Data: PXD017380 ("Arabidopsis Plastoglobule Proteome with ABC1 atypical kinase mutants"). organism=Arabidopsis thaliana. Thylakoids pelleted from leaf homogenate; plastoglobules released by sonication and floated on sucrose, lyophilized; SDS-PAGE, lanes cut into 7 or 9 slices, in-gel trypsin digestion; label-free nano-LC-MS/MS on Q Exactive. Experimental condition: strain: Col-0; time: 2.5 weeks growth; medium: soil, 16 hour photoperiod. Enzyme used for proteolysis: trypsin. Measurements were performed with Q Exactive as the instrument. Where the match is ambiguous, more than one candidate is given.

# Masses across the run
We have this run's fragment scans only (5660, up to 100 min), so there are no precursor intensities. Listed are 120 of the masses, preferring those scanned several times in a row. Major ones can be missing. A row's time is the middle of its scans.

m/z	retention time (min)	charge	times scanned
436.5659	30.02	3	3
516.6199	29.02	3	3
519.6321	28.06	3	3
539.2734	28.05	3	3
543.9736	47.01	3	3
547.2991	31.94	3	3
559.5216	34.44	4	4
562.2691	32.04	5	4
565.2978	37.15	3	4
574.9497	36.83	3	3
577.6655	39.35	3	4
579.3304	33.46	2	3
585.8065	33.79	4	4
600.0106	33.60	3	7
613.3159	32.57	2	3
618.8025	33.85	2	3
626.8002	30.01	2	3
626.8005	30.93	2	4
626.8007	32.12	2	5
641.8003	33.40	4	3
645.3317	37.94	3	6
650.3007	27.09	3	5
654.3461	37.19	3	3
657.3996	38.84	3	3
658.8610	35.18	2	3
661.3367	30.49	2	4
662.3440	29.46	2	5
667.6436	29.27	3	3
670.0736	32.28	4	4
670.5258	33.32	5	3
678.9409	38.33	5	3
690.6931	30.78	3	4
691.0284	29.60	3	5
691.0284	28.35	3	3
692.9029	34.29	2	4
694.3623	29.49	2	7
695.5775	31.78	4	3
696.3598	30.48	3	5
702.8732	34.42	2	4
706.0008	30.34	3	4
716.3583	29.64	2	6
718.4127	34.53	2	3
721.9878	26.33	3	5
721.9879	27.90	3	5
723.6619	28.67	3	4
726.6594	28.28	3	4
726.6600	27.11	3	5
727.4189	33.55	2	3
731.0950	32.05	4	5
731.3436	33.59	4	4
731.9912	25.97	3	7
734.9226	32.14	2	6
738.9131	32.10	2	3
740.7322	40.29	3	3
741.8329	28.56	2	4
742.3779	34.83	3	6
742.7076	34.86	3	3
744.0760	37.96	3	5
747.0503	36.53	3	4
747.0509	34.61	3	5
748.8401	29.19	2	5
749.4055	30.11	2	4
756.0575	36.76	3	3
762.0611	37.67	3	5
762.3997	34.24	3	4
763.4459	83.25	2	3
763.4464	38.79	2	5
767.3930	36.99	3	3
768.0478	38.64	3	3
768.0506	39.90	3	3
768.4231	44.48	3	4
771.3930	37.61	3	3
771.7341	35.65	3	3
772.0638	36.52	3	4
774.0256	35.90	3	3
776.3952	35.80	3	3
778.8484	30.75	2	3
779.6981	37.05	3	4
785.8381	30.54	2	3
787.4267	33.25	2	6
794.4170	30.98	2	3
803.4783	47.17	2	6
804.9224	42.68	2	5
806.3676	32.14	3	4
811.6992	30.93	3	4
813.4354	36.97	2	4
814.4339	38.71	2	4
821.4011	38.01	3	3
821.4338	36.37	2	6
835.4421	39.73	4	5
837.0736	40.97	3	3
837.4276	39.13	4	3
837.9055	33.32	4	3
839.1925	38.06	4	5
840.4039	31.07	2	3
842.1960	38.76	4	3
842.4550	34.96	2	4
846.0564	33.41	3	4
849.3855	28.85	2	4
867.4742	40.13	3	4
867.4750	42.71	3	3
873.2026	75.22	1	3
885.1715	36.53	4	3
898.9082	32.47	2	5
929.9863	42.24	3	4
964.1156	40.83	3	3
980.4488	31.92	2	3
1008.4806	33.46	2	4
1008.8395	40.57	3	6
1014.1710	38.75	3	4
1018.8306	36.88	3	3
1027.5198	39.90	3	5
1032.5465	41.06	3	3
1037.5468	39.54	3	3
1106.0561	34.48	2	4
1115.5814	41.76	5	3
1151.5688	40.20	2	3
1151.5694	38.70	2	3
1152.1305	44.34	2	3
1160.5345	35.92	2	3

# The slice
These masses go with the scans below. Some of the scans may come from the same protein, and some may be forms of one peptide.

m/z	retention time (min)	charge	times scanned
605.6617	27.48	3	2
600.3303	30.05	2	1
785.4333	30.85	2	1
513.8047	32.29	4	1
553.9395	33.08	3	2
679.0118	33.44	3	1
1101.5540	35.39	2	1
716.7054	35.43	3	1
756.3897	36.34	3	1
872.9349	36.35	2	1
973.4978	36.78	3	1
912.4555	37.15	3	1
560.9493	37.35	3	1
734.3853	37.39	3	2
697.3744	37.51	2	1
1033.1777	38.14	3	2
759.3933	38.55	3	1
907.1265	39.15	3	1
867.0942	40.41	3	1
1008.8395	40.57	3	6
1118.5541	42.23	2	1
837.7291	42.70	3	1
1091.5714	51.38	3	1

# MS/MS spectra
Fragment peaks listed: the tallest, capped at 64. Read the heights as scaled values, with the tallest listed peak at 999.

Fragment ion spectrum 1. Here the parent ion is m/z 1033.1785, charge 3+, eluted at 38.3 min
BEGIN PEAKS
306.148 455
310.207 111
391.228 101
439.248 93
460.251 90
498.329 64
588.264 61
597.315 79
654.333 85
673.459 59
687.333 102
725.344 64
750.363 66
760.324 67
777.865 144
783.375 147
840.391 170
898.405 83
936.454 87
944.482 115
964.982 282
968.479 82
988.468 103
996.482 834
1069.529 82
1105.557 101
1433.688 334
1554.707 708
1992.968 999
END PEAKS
ID: YAAISQDSGLVPIVEPEIM(ox)LDGEH(cam)GIDR
Reliability: long shot
Alternatives: YAAISQDSGLVPIVEPE(cam)IM(ox)LDGEHGIDR (long shot)
The doubt is over which residue is modified.
Peaks accounted for, taking the likeliest candidate: 460.251 (y4), 654.333 (y5), 783.375 (y6), 840.391 (y7), 777.865 (y13 2+), 1992.968 (y17), 306.148 (b3), 1105.557 (b11), 988.468 (b10-H2O)

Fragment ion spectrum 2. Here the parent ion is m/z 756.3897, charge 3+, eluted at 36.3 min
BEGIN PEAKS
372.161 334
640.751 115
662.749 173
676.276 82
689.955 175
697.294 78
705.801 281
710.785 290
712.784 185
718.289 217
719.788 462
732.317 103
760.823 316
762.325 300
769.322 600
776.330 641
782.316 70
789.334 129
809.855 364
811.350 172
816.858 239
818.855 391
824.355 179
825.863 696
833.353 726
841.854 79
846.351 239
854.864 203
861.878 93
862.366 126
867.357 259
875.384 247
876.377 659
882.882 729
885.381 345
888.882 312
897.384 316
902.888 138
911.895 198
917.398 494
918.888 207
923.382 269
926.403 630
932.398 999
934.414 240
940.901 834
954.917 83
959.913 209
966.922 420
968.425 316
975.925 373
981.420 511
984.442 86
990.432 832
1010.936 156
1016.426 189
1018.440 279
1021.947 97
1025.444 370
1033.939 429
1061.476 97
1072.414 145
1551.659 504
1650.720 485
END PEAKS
ID: no confident match

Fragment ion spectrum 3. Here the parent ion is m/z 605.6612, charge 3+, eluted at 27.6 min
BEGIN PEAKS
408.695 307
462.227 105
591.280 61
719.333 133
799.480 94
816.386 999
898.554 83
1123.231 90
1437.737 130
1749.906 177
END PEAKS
ID: ILLKPSM(ox)VTPGAEATDR
Reliability: likely
Alternatives: ILLKP(ox)SMVTPGAEATDR (long shot)
The doubt is over which residue is modified.
Peaks accounted for, taking the likeliest candidate: 462.227 (y4), 591.280 (y5), 719.333 (y7), 816.386 (y8), 408.695 (y8 2+), 799.480 (b7), 898.554 (b8)

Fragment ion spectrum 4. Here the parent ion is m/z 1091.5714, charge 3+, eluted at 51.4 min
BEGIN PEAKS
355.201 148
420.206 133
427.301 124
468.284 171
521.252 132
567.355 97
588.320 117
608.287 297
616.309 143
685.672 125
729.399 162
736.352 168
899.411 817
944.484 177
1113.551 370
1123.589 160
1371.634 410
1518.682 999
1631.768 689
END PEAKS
ID: TLLVSAPGLGQYISGAILFEETLYQSTTDGK
Reliability: very likely
Peaks accounted for: 420.206 (y4), 521.252 (y5), 608.287 (y6), 736.352 (y7), 899.411 (y8), 1113.551 (y10), 1371.634 (y12), 1518.682 (y13), 1631.768 (y14), 567.355 (b6-H2O), 616.309 (PGLGQY internal)

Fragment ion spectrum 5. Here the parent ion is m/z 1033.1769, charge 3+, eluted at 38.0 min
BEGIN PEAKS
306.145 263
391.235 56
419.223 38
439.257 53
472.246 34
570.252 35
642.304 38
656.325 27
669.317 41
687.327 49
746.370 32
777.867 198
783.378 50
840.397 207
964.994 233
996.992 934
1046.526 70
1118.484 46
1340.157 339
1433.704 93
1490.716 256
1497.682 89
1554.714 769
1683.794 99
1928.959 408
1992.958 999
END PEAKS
ID: YAAISQDSGLVPIVEPEIM(ox)LDGEH(cam)GIDR
Reliability: long shot
Alternatives: YAAISQDSGLVPIVEPEIM(ox)LDGE(cam)HGIDR (long shot)
The doubt is over which residue is modified.
Peaks accounted for, taking the likeliest candidate: 783.378 (y6), 840.397 (y7), 1554.714 (y13), 777.867 (y13 2+), 1992.958 (y17), 996.992 (y17 2+), 1046.526 (y18 2+), 1340.157 (y24 2+), 306.145 (b3), 964.994 (y17-CH4SO 2+), 439.257 (PIVE internal)

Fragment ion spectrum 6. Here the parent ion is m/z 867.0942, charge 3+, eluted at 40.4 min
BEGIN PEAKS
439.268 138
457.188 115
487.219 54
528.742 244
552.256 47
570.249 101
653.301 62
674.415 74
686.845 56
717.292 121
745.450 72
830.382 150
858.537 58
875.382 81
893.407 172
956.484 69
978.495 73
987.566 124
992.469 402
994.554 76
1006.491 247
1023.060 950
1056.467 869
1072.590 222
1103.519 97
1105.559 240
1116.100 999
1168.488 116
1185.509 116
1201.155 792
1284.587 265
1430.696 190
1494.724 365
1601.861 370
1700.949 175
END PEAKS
ID: YAAISQDSGLVPIVEPEIM(ox)LDGEH
Reliability: very likely
Peaks accounted for: 717.292 (y6), 830.382 (y7), 1056.467 (y9), 528.742 (y9 2+), 1185.509 (y10), 1284.587 (y11), 1494.724 (y13), 893.407 (b9), 1006.491 (b10), 1105.559 (b11), 992.469 (y9-CH4SO), 978.495 (a10)

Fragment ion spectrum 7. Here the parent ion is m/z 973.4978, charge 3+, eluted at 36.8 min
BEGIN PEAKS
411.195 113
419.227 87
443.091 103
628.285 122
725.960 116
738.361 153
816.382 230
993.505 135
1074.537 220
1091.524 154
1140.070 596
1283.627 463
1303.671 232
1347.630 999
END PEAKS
ID: LAQNNVMFEGILLKPSM(ox)VTPGAEATDR
Reliability: toss-up
Peaks accounted for: 816.382 (y8), 1347.630 (y13), 738.361 (y14 2+), 1074.537 (y20 2+), 1140.070 (y21 2+), 1303.671 (y24 2+), 1283.627 (y13-CH4SO)

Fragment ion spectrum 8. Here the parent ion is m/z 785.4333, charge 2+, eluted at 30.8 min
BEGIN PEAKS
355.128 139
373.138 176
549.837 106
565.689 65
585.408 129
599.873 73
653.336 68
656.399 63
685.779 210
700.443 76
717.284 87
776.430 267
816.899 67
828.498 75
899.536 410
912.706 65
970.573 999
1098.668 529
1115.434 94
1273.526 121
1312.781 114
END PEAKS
ID: EENVKAAQDILLAR
Reliability: near certain
Peaks accounted for: 585.408 (y5), 700.443 (y6), 828.498 (y7), 899.536 (y8), 970.573 (y9), 1098.668 (y10), 549.837 (y10 2+), 656.399 (y12 2+), 373.138 (b3), 355.128 (b3-H2O), 653.336 (b6-H2O), 776.430 (prec-H2O 2+)

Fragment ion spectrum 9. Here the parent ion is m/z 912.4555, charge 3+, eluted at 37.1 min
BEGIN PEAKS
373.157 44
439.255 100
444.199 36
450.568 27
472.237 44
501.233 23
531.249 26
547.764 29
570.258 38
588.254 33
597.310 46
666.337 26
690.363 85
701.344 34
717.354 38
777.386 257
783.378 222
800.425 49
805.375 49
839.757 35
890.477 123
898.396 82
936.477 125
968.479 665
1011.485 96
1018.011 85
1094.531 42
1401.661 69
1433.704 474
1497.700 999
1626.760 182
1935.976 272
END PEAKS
ID: ISQDSGLVPIVEPEIM(ox)LDGEHGIDR
Reliability: very likely
Alternatives: ISQDSGLVPIVEP(ox)EIMLDGEHGIDR (long shot)
The doubt is over which residue is modified.
Peaks accounted for, taking the likeliest candidate: 597.310 (y5), 783.378 (y7), 898.396 (y8), 1011.485 (y9), 1497.700 (y13), 1626.760 (y14), 1935.976 (y17), 968.479 (y17 2+), 1018.011 (y18 2+), 531.249 (b5), 588.254 (b6), 701.344 (b7), 800.425 (b8), 1433.704 (y13-CH4SO), 805.375 (y14-NH3 2+), 936.477 (y17-CH4SO 2+), 1094.531 (y20-NH3 2+), 570.258 (b6-H2O), 439.255 (PIVE internal)

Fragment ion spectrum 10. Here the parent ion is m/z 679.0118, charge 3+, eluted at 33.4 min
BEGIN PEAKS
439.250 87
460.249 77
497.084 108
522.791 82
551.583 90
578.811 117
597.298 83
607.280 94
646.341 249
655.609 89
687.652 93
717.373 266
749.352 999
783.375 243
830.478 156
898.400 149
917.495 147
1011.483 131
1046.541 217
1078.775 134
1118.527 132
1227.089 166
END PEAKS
Against scan 9, this peptide measures about 700.33 Da lighter. The peaks in common include that scan's y7, y8 and y9.
ID: VPIVEPEIM(ox)LDGEHGIDR
Reliability: likely
Alternatives: VPIVEP(ox)EIMLDGEHGIDR (long shot)
The doubt is over which residue is modified.
Peaks accounted for, taking the likeliest candidate: 460.249 (y4), 783.375 (y7), 898.400 (y8), 1011.483 (y9), 749.352 (y13 2+)

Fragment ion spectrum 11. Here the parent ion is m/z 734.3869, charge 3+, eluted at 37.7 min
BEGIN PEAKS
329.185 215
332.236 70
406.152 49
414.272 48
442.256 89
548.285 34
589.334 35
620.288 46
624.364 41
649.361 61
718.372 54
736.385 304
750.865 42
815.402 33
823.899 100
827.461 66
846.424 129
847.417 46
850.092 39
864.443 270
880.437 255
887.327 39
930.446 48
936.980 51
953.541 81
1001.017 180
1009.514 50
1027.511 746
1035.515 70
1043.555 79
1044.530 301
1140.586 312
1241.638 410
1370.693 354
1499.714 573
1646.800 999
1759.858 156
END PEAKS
ID: ISGAILFEETLYQSTTDGKK
Reliability: near certain
Peaks accounted for: 332.236 (y3), 649.361 (y6), 736.385 (y7), 864.443 (y8), 1027.511 (y9), 1140.586 (y10), 1241.638 (y11), 1370.693 (y12), 1499.714 (y13), 1646.800 (y14), 823.899 (y14 2+), 1759.858 (y15), 880.437 (y15 2+), 936.980 (y16 2+), 1001.017 (y18 2+), 1044.530 (y19 2+), 329.185 (b4), 718.372 (y7-H2O), 846.424 (y8-H2O), 847.417 (y8-NH3), 1009.514 (y9-H2O), 815.402 (y14-NH3 2+), 1035.515 (y19-H2O 2+), 1043.555 (b10-H2O)

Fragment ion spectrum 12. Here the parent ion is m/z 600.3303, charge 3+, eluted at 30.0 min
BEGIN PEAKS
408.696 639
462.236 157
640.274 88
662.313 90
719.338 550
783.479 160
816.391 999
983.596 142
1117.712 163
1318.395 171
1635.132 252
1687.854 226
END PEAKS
ID: ILLKPSMVTPGAEATDR
Reliability: very likely
Peaks accounted for: 462.236 (y4), 662.313 (y6), 719.338 (y7), 816.391 (y8), 408.696 (y8 2+), 783.479 (b7), 983.596 (b9)

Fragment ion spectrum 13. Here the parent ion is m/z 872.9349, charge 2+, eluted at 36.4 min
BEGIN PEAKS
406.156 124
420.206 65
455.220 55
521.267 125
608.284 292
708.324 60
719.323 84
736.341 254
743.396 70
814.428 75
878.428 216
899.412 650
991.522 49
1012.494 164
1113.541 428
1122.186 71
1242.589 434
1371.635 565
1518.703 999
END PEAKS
Relative to scan 4, the neutral mass is about 1527.84 Da lighter. The peaks in common include scan 4's y4, y6, y7, y8, y10, y12 and y13.
ID: ILFEETLYQSTTDGK
Reliability: near certain
Peaks accounted for: 420.206 (y4), 521.267 (y5), 608.284 (y6), 736.341 (y7), 899.412 (y8), 1012.494 (y9), 1113.541 (y10), 1242.589 (y11), 1371.635 (y12), 1518.703 (y13), 719.323 (y7-NH3), 991.522 (b8-H2O)

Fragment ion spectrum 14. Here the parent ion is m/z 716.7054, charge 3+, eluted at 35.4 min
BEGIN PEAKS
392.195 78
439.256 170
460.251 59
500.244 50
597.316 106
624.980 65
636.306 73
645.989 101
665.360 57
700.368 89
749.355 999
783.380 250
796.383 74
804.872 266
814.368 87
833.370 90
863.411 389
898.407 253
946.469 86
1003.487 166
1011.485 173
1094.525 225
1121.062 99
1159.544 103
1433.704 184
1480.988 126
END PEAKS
Against scan 9, the neutral mass is about 587.25 Da lighter. Shared peaks include that scan's y5, y7, y8 and y9.
ID: LVPIVEPEIM(ox)LDGEHGIDR
Reliability: very likely
Peaks accounted for: 460.251 (y4), 597.316 (y5), 783.380 (y7), 392.195 (y7 2+), 898.407 (y8), 1011.485 (y9), 636.306 (y11 2+), 749.355 (y13 2+), 863.411 (y15 2+), 645.989 (y17 3+), 1094.525 (y10-CH4SO), 1433.704 (y13-CH4SO), 804.872 (y14-H2O 2+), 439.256 (PIVE internal)

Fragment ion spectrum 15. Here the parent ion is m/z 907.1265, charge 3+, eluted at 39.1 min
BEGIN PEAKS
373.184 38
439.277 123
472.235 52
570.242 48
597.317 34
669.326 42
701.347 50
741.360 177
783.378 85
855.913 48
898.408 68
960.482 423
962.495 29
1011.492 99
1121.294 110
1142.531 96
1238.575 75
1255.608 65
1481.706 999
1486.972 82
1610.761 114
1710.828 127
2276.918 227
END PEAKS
Compared with scan 9, this peptide measures about 15.99 Da lighter. The peaks in common include scan 9's b7, y5, y7, y8 and y9. Shifted by that mass, divided by the ion's charge: that scan's y13 to 1481.706, y14 to 1610.761, y17 2+ to 960.482.
ID: ISQDSGLVPIVEPEIMLDGEHGIDR
Reliability: very likely
Peaks accounted for: 597.317 (y5), 783.378 (y7), 898.408 (y8), 1011.492 (y9), 1142.531 (y10), 1255.608 (y11), 1481.706 (y13), 741.360 (y13 2+), 1610.761 (y14), 960.482 (y17 2+), 701.347 (b7), 1238.575 (y11-NH3)

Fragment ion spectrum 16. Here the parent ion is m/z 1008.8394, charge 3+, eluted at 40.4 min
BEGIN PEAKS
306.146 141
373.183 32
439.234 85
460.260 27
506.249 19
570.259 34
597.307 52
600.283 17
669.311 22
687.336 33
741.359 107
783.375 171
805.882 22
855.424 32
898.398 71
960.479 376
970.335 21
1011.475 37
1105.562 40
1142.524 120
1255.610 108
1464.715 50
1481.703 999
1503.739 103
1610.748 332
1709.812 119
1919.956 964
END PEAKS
Against scan 15, the neutral mass is about 305.14 Da heavier. The peaks in common include that scan's y8, y9, y10, y11, y13, y13 2+, y14 and y17 2+.
ID: YAAISQDSGLVPIVEPEIMLDGEHGIDR
Reliability: very likely
Peaks accounted for: 460.260 (y4), 597.307 (y5), 783.375 (y7), 898.398 (y8), 1011.475 (y9), 506.249 (y9 2+), 1142.524 (y10), 1255.610 (y11), 1481.703 (y13), 741.359 (y13 2+), 1610.748 (y14), 805.882 (y14 2+), 1709.812 (y15), 855.424 (y15 2+), 1919.956 (y17), 960.479 (y17 2+), 306.146 (b3), 1105.562 (b11)

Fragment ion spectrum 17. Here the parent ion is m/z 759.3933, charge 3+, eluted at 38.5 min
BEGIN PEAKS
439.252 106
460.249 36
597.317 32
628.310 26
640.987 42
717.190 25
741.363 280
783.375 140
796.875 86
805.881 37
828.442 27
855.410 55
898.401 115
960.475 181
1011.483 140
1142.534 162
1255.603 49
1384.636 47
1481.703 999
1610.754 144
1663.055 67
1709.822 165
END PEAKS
Against scan 15, the neutral mass is about 443.20 Da lighter. The peaks in common include scan 15's y8, y9, y10, y11, y13, y13 2+, y14 and y17 2+.
ID: SGLVPIVEPEIMLDGEHGIDR
Reliability: near certain
Peaks accounted for: 460.249 (y4), 597.317 (y5), 783.375 (y7), 898.401 (y8), 1011.483 (y9), 1142.534 (y10), 1255.603 (y11), 628.310 (y11 2+), 1384.636 (y12), 1481.703 (y13), 741.363 (y13 2+), 1610.754 (y14), 805.881 (y14 2+), 1709.822 (y15), 855.410 (y15 2+), 960.475 (y17 2+), 796.875 (y14-H2O 2+), 439.252 (PIVE internal)

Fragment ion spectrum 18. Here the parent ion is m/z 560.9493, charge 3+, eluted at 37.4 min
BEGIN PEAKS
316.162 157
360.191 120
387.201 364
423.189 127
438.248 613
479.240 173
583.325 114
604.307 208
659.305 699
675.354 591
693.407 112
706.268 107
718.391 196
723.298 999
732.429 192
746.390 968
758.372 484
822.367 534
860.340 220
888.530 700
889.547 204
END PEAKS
ID: PVYPFAAIVGQDEM(ox)K
Reliability: near certain
Peaks accounted for: 423.189 (y3), 723.298 (y6), 822.367 (y7), 360.191 (b3), 604.307 (b5), 675.354 (b6), 746.390 (b7), 706.268 (y6-NH3), 758.372 (y7-CH4SO), 718.391 (a7), 387.201 (PFAA internal)

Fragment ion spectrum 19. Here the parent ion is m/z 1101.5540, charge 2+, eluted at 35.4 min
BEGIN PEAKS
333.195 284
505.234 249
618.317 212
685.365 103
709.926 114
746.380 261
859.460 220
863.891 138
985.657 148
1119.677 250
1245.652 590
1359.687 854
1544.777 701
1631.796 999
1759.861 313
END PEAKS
ID: LESIQSNANGDTLLQLGDGTR
Reliability: near certain
Peaks accounted for: 333.195 (y3), 505.234 (y5), 618.317 (y6), 746.380 (y7), 859.460 (y8), 1245.652 (y12), 1359.687 (y13), 1544.777 (y15), 1631.796 (y16), 1759.861 (y17)

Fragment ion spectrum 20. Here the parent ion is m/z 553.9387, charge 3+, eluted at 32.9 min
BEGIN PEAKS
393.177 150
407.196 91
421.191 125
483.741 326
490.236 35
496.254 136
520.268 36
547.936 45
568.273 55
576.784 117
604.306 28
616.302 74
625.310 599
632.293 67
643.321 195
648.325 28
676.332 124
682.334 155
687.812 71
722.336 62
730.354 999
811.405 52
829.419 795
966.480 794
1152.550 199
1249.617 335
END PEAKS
ID: unknown

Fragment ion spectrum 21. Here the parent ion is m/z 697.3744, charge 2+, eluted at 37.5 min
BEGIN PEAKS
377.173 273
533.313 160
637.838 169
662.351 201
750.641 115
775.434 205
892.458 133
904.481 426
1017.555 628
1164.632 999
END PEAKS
ID: TQFLEIEGMVVK
Reliability: near certain
Peaks accounted for: 533.313 (y5), 662.351 (y6), 775.434 (y7), 904.481 (y8), 1017.555 (y9), 1164.632 (y10), 637.838 (y11-H2O 2+)

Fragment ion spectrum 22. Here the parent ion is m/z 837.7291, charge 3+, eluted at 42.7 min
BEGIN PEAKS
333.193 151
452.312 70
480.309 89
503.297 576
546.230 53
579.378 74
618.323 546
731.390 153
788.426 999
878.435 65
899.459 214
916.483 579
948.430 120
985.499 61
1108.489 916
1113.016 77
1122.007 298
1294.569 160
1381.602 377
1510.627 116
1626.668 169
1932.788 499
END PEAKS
ID: GLVPLVGSYDESW(diox)C(cam)QGLDGLASR
Reliability: toss-up
Peaks accounted for: 333.193 (y3), 503.297 (y5), 618.323 (y6), 788.426 (y8), 916.483 (y9), 1294.569 (y11), 1381.602 (y12), 1932.788 (y17), 480.309 (b5), 579.378 (b6), 899.459 (y9-NH3), 1113.016 (y20-NH3 2+)

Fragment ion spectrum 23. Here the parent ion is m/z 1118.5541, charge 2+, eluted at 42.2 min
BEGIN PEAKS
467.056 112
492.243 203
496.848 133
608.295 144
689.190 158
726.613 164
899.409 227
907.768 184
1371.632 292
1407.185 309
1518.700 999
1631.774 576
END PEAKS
Compared with scan 13, this peptide measures about 491.24 Da heavier. The peaks in common include scan 13's y6, y8, y12 and y13.
ID: YISGAILFEETLYQSTTDGK
Reliability: very likely
Peaks accounted for: 608.295 (y6), 899.409 (y8), 1371.632 (y12), 1518.700 (y13), 1631.774 (y14), 492.243 (b5)

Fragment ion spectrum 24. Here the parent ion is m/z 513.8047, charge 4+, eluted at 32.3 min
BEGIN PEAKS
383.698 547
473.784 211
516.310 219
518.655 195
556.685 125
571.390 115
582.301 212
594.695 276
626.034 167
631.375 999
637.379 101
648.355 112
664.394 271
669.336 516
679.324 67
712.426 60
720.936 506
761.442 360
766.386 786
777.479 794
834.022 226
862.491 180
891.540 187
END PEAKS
ID: AAQDILLARAKANSLAQLGK
Reliability: very likely
Peaks accounted for: 516.310 (y5), 664.394 (y13 2+), 720.936 (y14 2+), 777.479 (y15 2+), 518.655 (y15 3+), 834.022 (y16 2+), 891.540 (y17 2+), 594.695 (y17 3+), 637.379 (y18 3+), 712.426 (y14-NH3 2+)

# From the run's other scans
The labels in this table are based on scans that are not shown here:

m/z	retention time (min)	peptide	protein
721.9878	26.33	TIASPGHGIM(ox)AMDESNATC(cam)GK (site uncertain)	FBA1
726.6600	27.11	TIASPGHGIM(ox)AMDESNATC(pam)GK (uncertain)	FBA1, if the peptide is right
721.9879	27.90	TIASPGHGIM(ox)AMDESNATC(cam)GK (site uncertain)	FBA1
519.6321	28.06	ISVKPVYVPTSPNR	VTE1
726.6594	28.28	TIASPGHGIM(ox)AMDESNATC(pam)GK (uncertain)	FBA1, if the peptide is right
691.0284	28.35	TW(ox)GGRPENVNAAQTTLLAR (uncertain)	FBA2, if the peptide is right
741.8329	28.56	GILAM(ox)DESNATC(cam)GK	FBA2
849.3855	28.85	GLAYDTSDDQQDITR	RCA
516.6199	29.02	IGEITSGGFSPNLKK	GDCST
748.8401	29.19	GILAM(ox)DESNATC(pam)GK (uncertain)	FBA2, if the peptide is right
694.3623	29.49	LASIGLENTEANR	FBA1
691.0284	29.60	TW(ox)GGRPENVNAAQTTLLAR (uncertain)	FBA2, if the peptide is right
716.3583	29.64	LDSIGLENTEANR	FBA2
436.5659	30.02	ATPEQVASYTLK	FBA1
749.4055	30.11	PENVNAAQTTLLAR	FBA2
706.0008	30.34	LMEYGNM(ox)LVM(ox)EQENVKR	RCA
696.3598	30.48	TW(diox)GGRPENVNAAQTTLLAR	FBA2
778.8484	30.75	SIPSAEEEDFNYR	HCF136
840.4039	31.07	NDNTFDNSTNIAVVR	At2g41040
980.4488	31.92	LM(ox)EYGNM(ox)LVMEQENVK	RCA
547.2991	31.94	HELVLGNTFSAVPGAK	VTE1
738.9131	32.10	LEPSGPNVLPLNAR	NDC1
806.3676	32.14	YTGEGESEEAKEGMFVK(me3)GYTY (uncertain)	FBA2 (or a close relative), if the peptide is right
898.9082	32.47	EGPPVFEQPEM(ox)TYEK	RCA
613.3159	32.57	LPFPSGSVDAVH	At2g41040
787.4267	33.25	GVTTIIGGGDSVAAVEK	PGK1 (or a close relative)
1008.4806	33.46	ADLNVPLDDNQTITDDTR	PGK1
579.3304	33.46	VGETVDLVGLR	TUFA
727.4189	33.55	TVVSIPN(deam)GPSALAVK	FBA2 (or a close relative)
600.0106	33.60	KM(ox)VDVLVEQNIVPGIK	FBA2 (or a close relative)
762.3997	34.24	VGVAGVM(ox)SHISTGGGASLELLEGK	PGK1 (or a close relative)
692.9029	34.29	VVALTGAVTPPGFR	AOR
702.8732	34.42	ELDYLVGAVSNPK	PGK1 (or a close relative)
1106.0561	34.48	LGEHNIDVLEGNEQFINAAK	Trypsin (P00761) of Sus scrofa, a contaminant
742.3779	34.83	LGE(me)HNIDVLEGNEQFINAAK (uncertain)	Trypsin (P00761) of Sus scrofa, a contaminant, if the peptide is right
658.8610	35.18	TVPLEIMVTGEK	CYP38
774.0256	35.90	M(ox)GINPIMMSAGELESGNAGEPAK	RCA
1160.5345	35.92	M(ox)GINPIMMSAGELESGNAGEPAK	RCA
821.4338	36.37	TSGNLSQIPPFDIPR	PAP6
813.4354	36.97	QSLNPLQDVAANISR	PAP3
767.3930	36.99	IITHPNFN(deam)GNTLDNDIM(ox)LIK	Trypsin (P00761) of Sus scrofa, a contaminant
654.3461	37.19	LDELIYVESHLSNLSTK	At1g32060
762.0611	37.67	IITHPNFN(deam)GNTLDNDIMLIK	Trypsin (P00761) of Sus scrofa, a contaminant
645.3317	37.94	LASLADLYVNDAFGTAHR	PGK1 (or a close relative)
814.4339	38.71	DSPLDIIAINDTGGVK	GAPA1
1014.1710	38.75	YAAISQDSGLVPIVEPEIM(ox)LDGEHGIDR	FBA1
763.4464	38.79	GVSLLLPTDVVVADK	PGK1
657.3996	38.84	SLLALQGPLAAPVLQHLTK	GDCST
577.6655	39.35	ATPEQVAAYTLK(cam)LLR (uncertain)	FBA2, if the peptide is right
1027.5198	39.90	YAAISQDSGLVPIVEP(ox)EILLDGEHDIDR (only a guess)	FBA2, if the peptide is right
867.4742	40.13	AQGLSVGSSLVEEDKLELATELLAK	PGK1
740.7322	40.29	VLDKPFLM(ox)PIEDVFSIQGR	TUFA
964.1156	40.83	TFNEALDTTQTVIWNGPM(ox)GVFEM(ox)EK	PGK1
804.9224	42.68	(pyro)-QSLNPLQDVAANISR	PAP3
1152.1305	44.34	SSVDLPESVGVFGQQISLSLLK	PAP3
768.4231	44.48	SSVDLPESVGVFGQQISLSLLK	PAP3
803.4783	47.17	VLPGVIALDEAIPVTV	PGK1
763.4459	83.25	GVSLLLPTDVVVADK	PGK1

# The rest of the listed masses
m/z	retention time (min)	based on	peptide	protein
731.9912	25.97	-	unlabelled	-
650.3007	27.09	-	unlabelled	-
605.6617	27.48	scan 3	ILLKPSM(ox)VTPGAEATDR (site uncertain)	FBA1
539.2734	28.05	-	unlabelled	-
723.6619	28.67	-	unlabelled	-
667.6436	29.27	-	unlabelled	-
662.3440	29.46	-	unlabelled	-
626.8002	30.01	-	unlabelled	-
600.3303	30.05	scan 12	ILLKPSMVTPGAEATDR	FBA1
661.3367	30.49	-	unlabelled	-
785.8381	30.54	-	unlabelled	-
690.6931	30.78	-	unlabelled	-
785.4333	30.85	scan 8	EENVKAAQDILLAR	FBA1
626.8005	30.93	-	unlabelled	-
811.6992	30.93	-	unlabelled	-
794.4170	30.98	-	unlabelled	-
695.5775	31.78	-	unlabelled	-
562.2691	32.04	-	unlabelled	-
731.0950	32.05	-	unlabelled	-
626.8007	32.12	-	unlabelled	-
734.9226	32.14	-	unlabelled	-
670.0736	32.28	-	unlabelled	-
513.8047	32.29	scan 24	AAQDILLARAKANSLAQLGK	FBA1
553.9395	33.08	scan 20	unlabelled	-
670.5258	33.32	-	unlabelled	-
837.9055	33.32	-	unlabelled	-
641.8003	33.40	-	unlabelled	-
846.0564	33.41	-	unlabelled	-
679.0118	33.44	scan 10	VPIVEPEIM(ox)LDGEHGIDR (site uncertain)	FBA1
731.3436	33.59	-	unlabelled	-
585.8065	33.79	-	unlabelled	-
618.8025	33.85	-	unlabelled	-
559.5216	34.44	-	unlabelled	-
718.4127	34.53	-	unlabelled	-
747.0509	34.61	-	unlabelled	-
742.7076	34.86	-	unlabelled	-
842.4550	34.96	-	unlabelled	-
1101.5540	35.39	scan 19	LESIQSNANGDTLLQLGDGTR	CTF2A
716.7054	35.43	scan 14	LVPIVEPEIM(ox)LDGEHGIDR	FBA1
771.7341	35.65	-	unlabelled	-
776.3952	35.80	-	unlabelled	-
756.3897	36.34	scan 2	unlabelled	-
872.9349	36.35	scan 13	ILFEETLYQSTTDGK	FBA1
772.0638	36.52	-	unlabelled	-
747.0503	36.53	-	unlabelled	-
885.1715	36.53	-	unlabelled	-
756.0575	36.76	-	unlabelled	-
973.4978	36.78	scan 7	LAQNNVMFEGILLKPSM(ox)VTPGAEATDR (uncertain)	FBA1, if the peptide is right
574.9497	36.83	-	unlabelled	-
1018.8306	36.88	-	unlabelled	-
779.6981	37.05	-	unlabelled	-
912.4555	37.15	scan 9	ISQDSGLVPIVEPEIM(ox)LDGEHGIDR (site uncertain)	FBA1
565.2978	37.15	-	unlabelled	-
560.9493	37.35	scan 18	PVYPFAAIVGQDEM(ox)K	CHLI1 (or a close relative)
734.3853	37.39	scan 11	ISGAILFEETLYQSTTDGKK	FBA1
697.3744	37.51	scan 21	TQFLEIEGMVVK	CTF2A
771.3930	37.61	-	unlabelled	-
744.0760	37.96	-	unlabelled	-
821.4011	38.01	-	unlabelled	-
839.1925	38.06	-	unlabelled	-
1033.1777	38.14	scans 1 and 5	YAAISQDSGLVPIVEPEIM(ox)LDGEH(cam)GIDR (only a guess)	FBA1, if the peptide is right
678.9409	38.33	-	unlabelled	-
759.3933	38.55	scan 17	SGLVPIVEPEIMLDGEHGIDR	FBA1
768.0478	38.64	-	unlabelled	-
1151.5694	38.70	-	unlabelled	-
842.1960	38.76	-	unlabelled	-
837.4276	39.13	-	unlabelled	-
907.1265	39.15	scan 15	ISQDSGLVPIVEPEIMLDGEHGIDR	FBA1
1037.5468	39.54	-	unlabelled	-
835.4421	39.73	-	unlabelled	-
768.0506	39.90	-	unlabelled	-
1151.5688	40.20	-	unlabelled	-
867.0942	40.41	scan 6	YAAISQDSGLVPIVEPEIM(ox)LDGEH	FBA1
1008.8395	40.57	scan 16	YAAISQDSGLVPIVEPEIMLDGEHGIDR	FBA1
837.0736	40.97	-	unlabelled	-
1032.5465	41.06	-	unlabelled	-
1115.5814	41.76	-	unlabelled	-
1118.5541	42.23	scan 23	YISGAILFEETLYQSTTDGK	FBA1
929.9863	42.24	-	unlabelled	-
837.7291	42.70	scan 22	GLVPLVGSYDESW(diox)C(cam)QGLDGLASR (only a guess)	FBA1, if the peptide is right
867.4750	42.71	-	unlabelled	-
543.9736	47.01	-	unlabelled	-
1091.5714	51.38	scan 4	TLLVSAPGLGQYISGAILFEETLYQSTTDGK	FBA1
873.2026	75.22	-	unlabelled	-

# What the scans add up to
- Scans 3, 4, 6, 8, 9, 10, 11, 12, 13, 14, 15, 16, 17, 23 and 24: 13 peptides of Fructose-bisphosphate aldolase 1, chloroplastic (FBA1, Q9SJU4). These scans cover residues 101-132, 212-239, 265-281 and 354-378 of its 399 residues. Scans 1, 5, 7 and 22 may belong here too.
- Scans 19 and 21: 2 peptides of FAD/NAD(P)-binding oxidoreductase family protein (CTF2A, Q9ZQN9). These scans cover residues 107-118 and 166-186 of its 439 residues.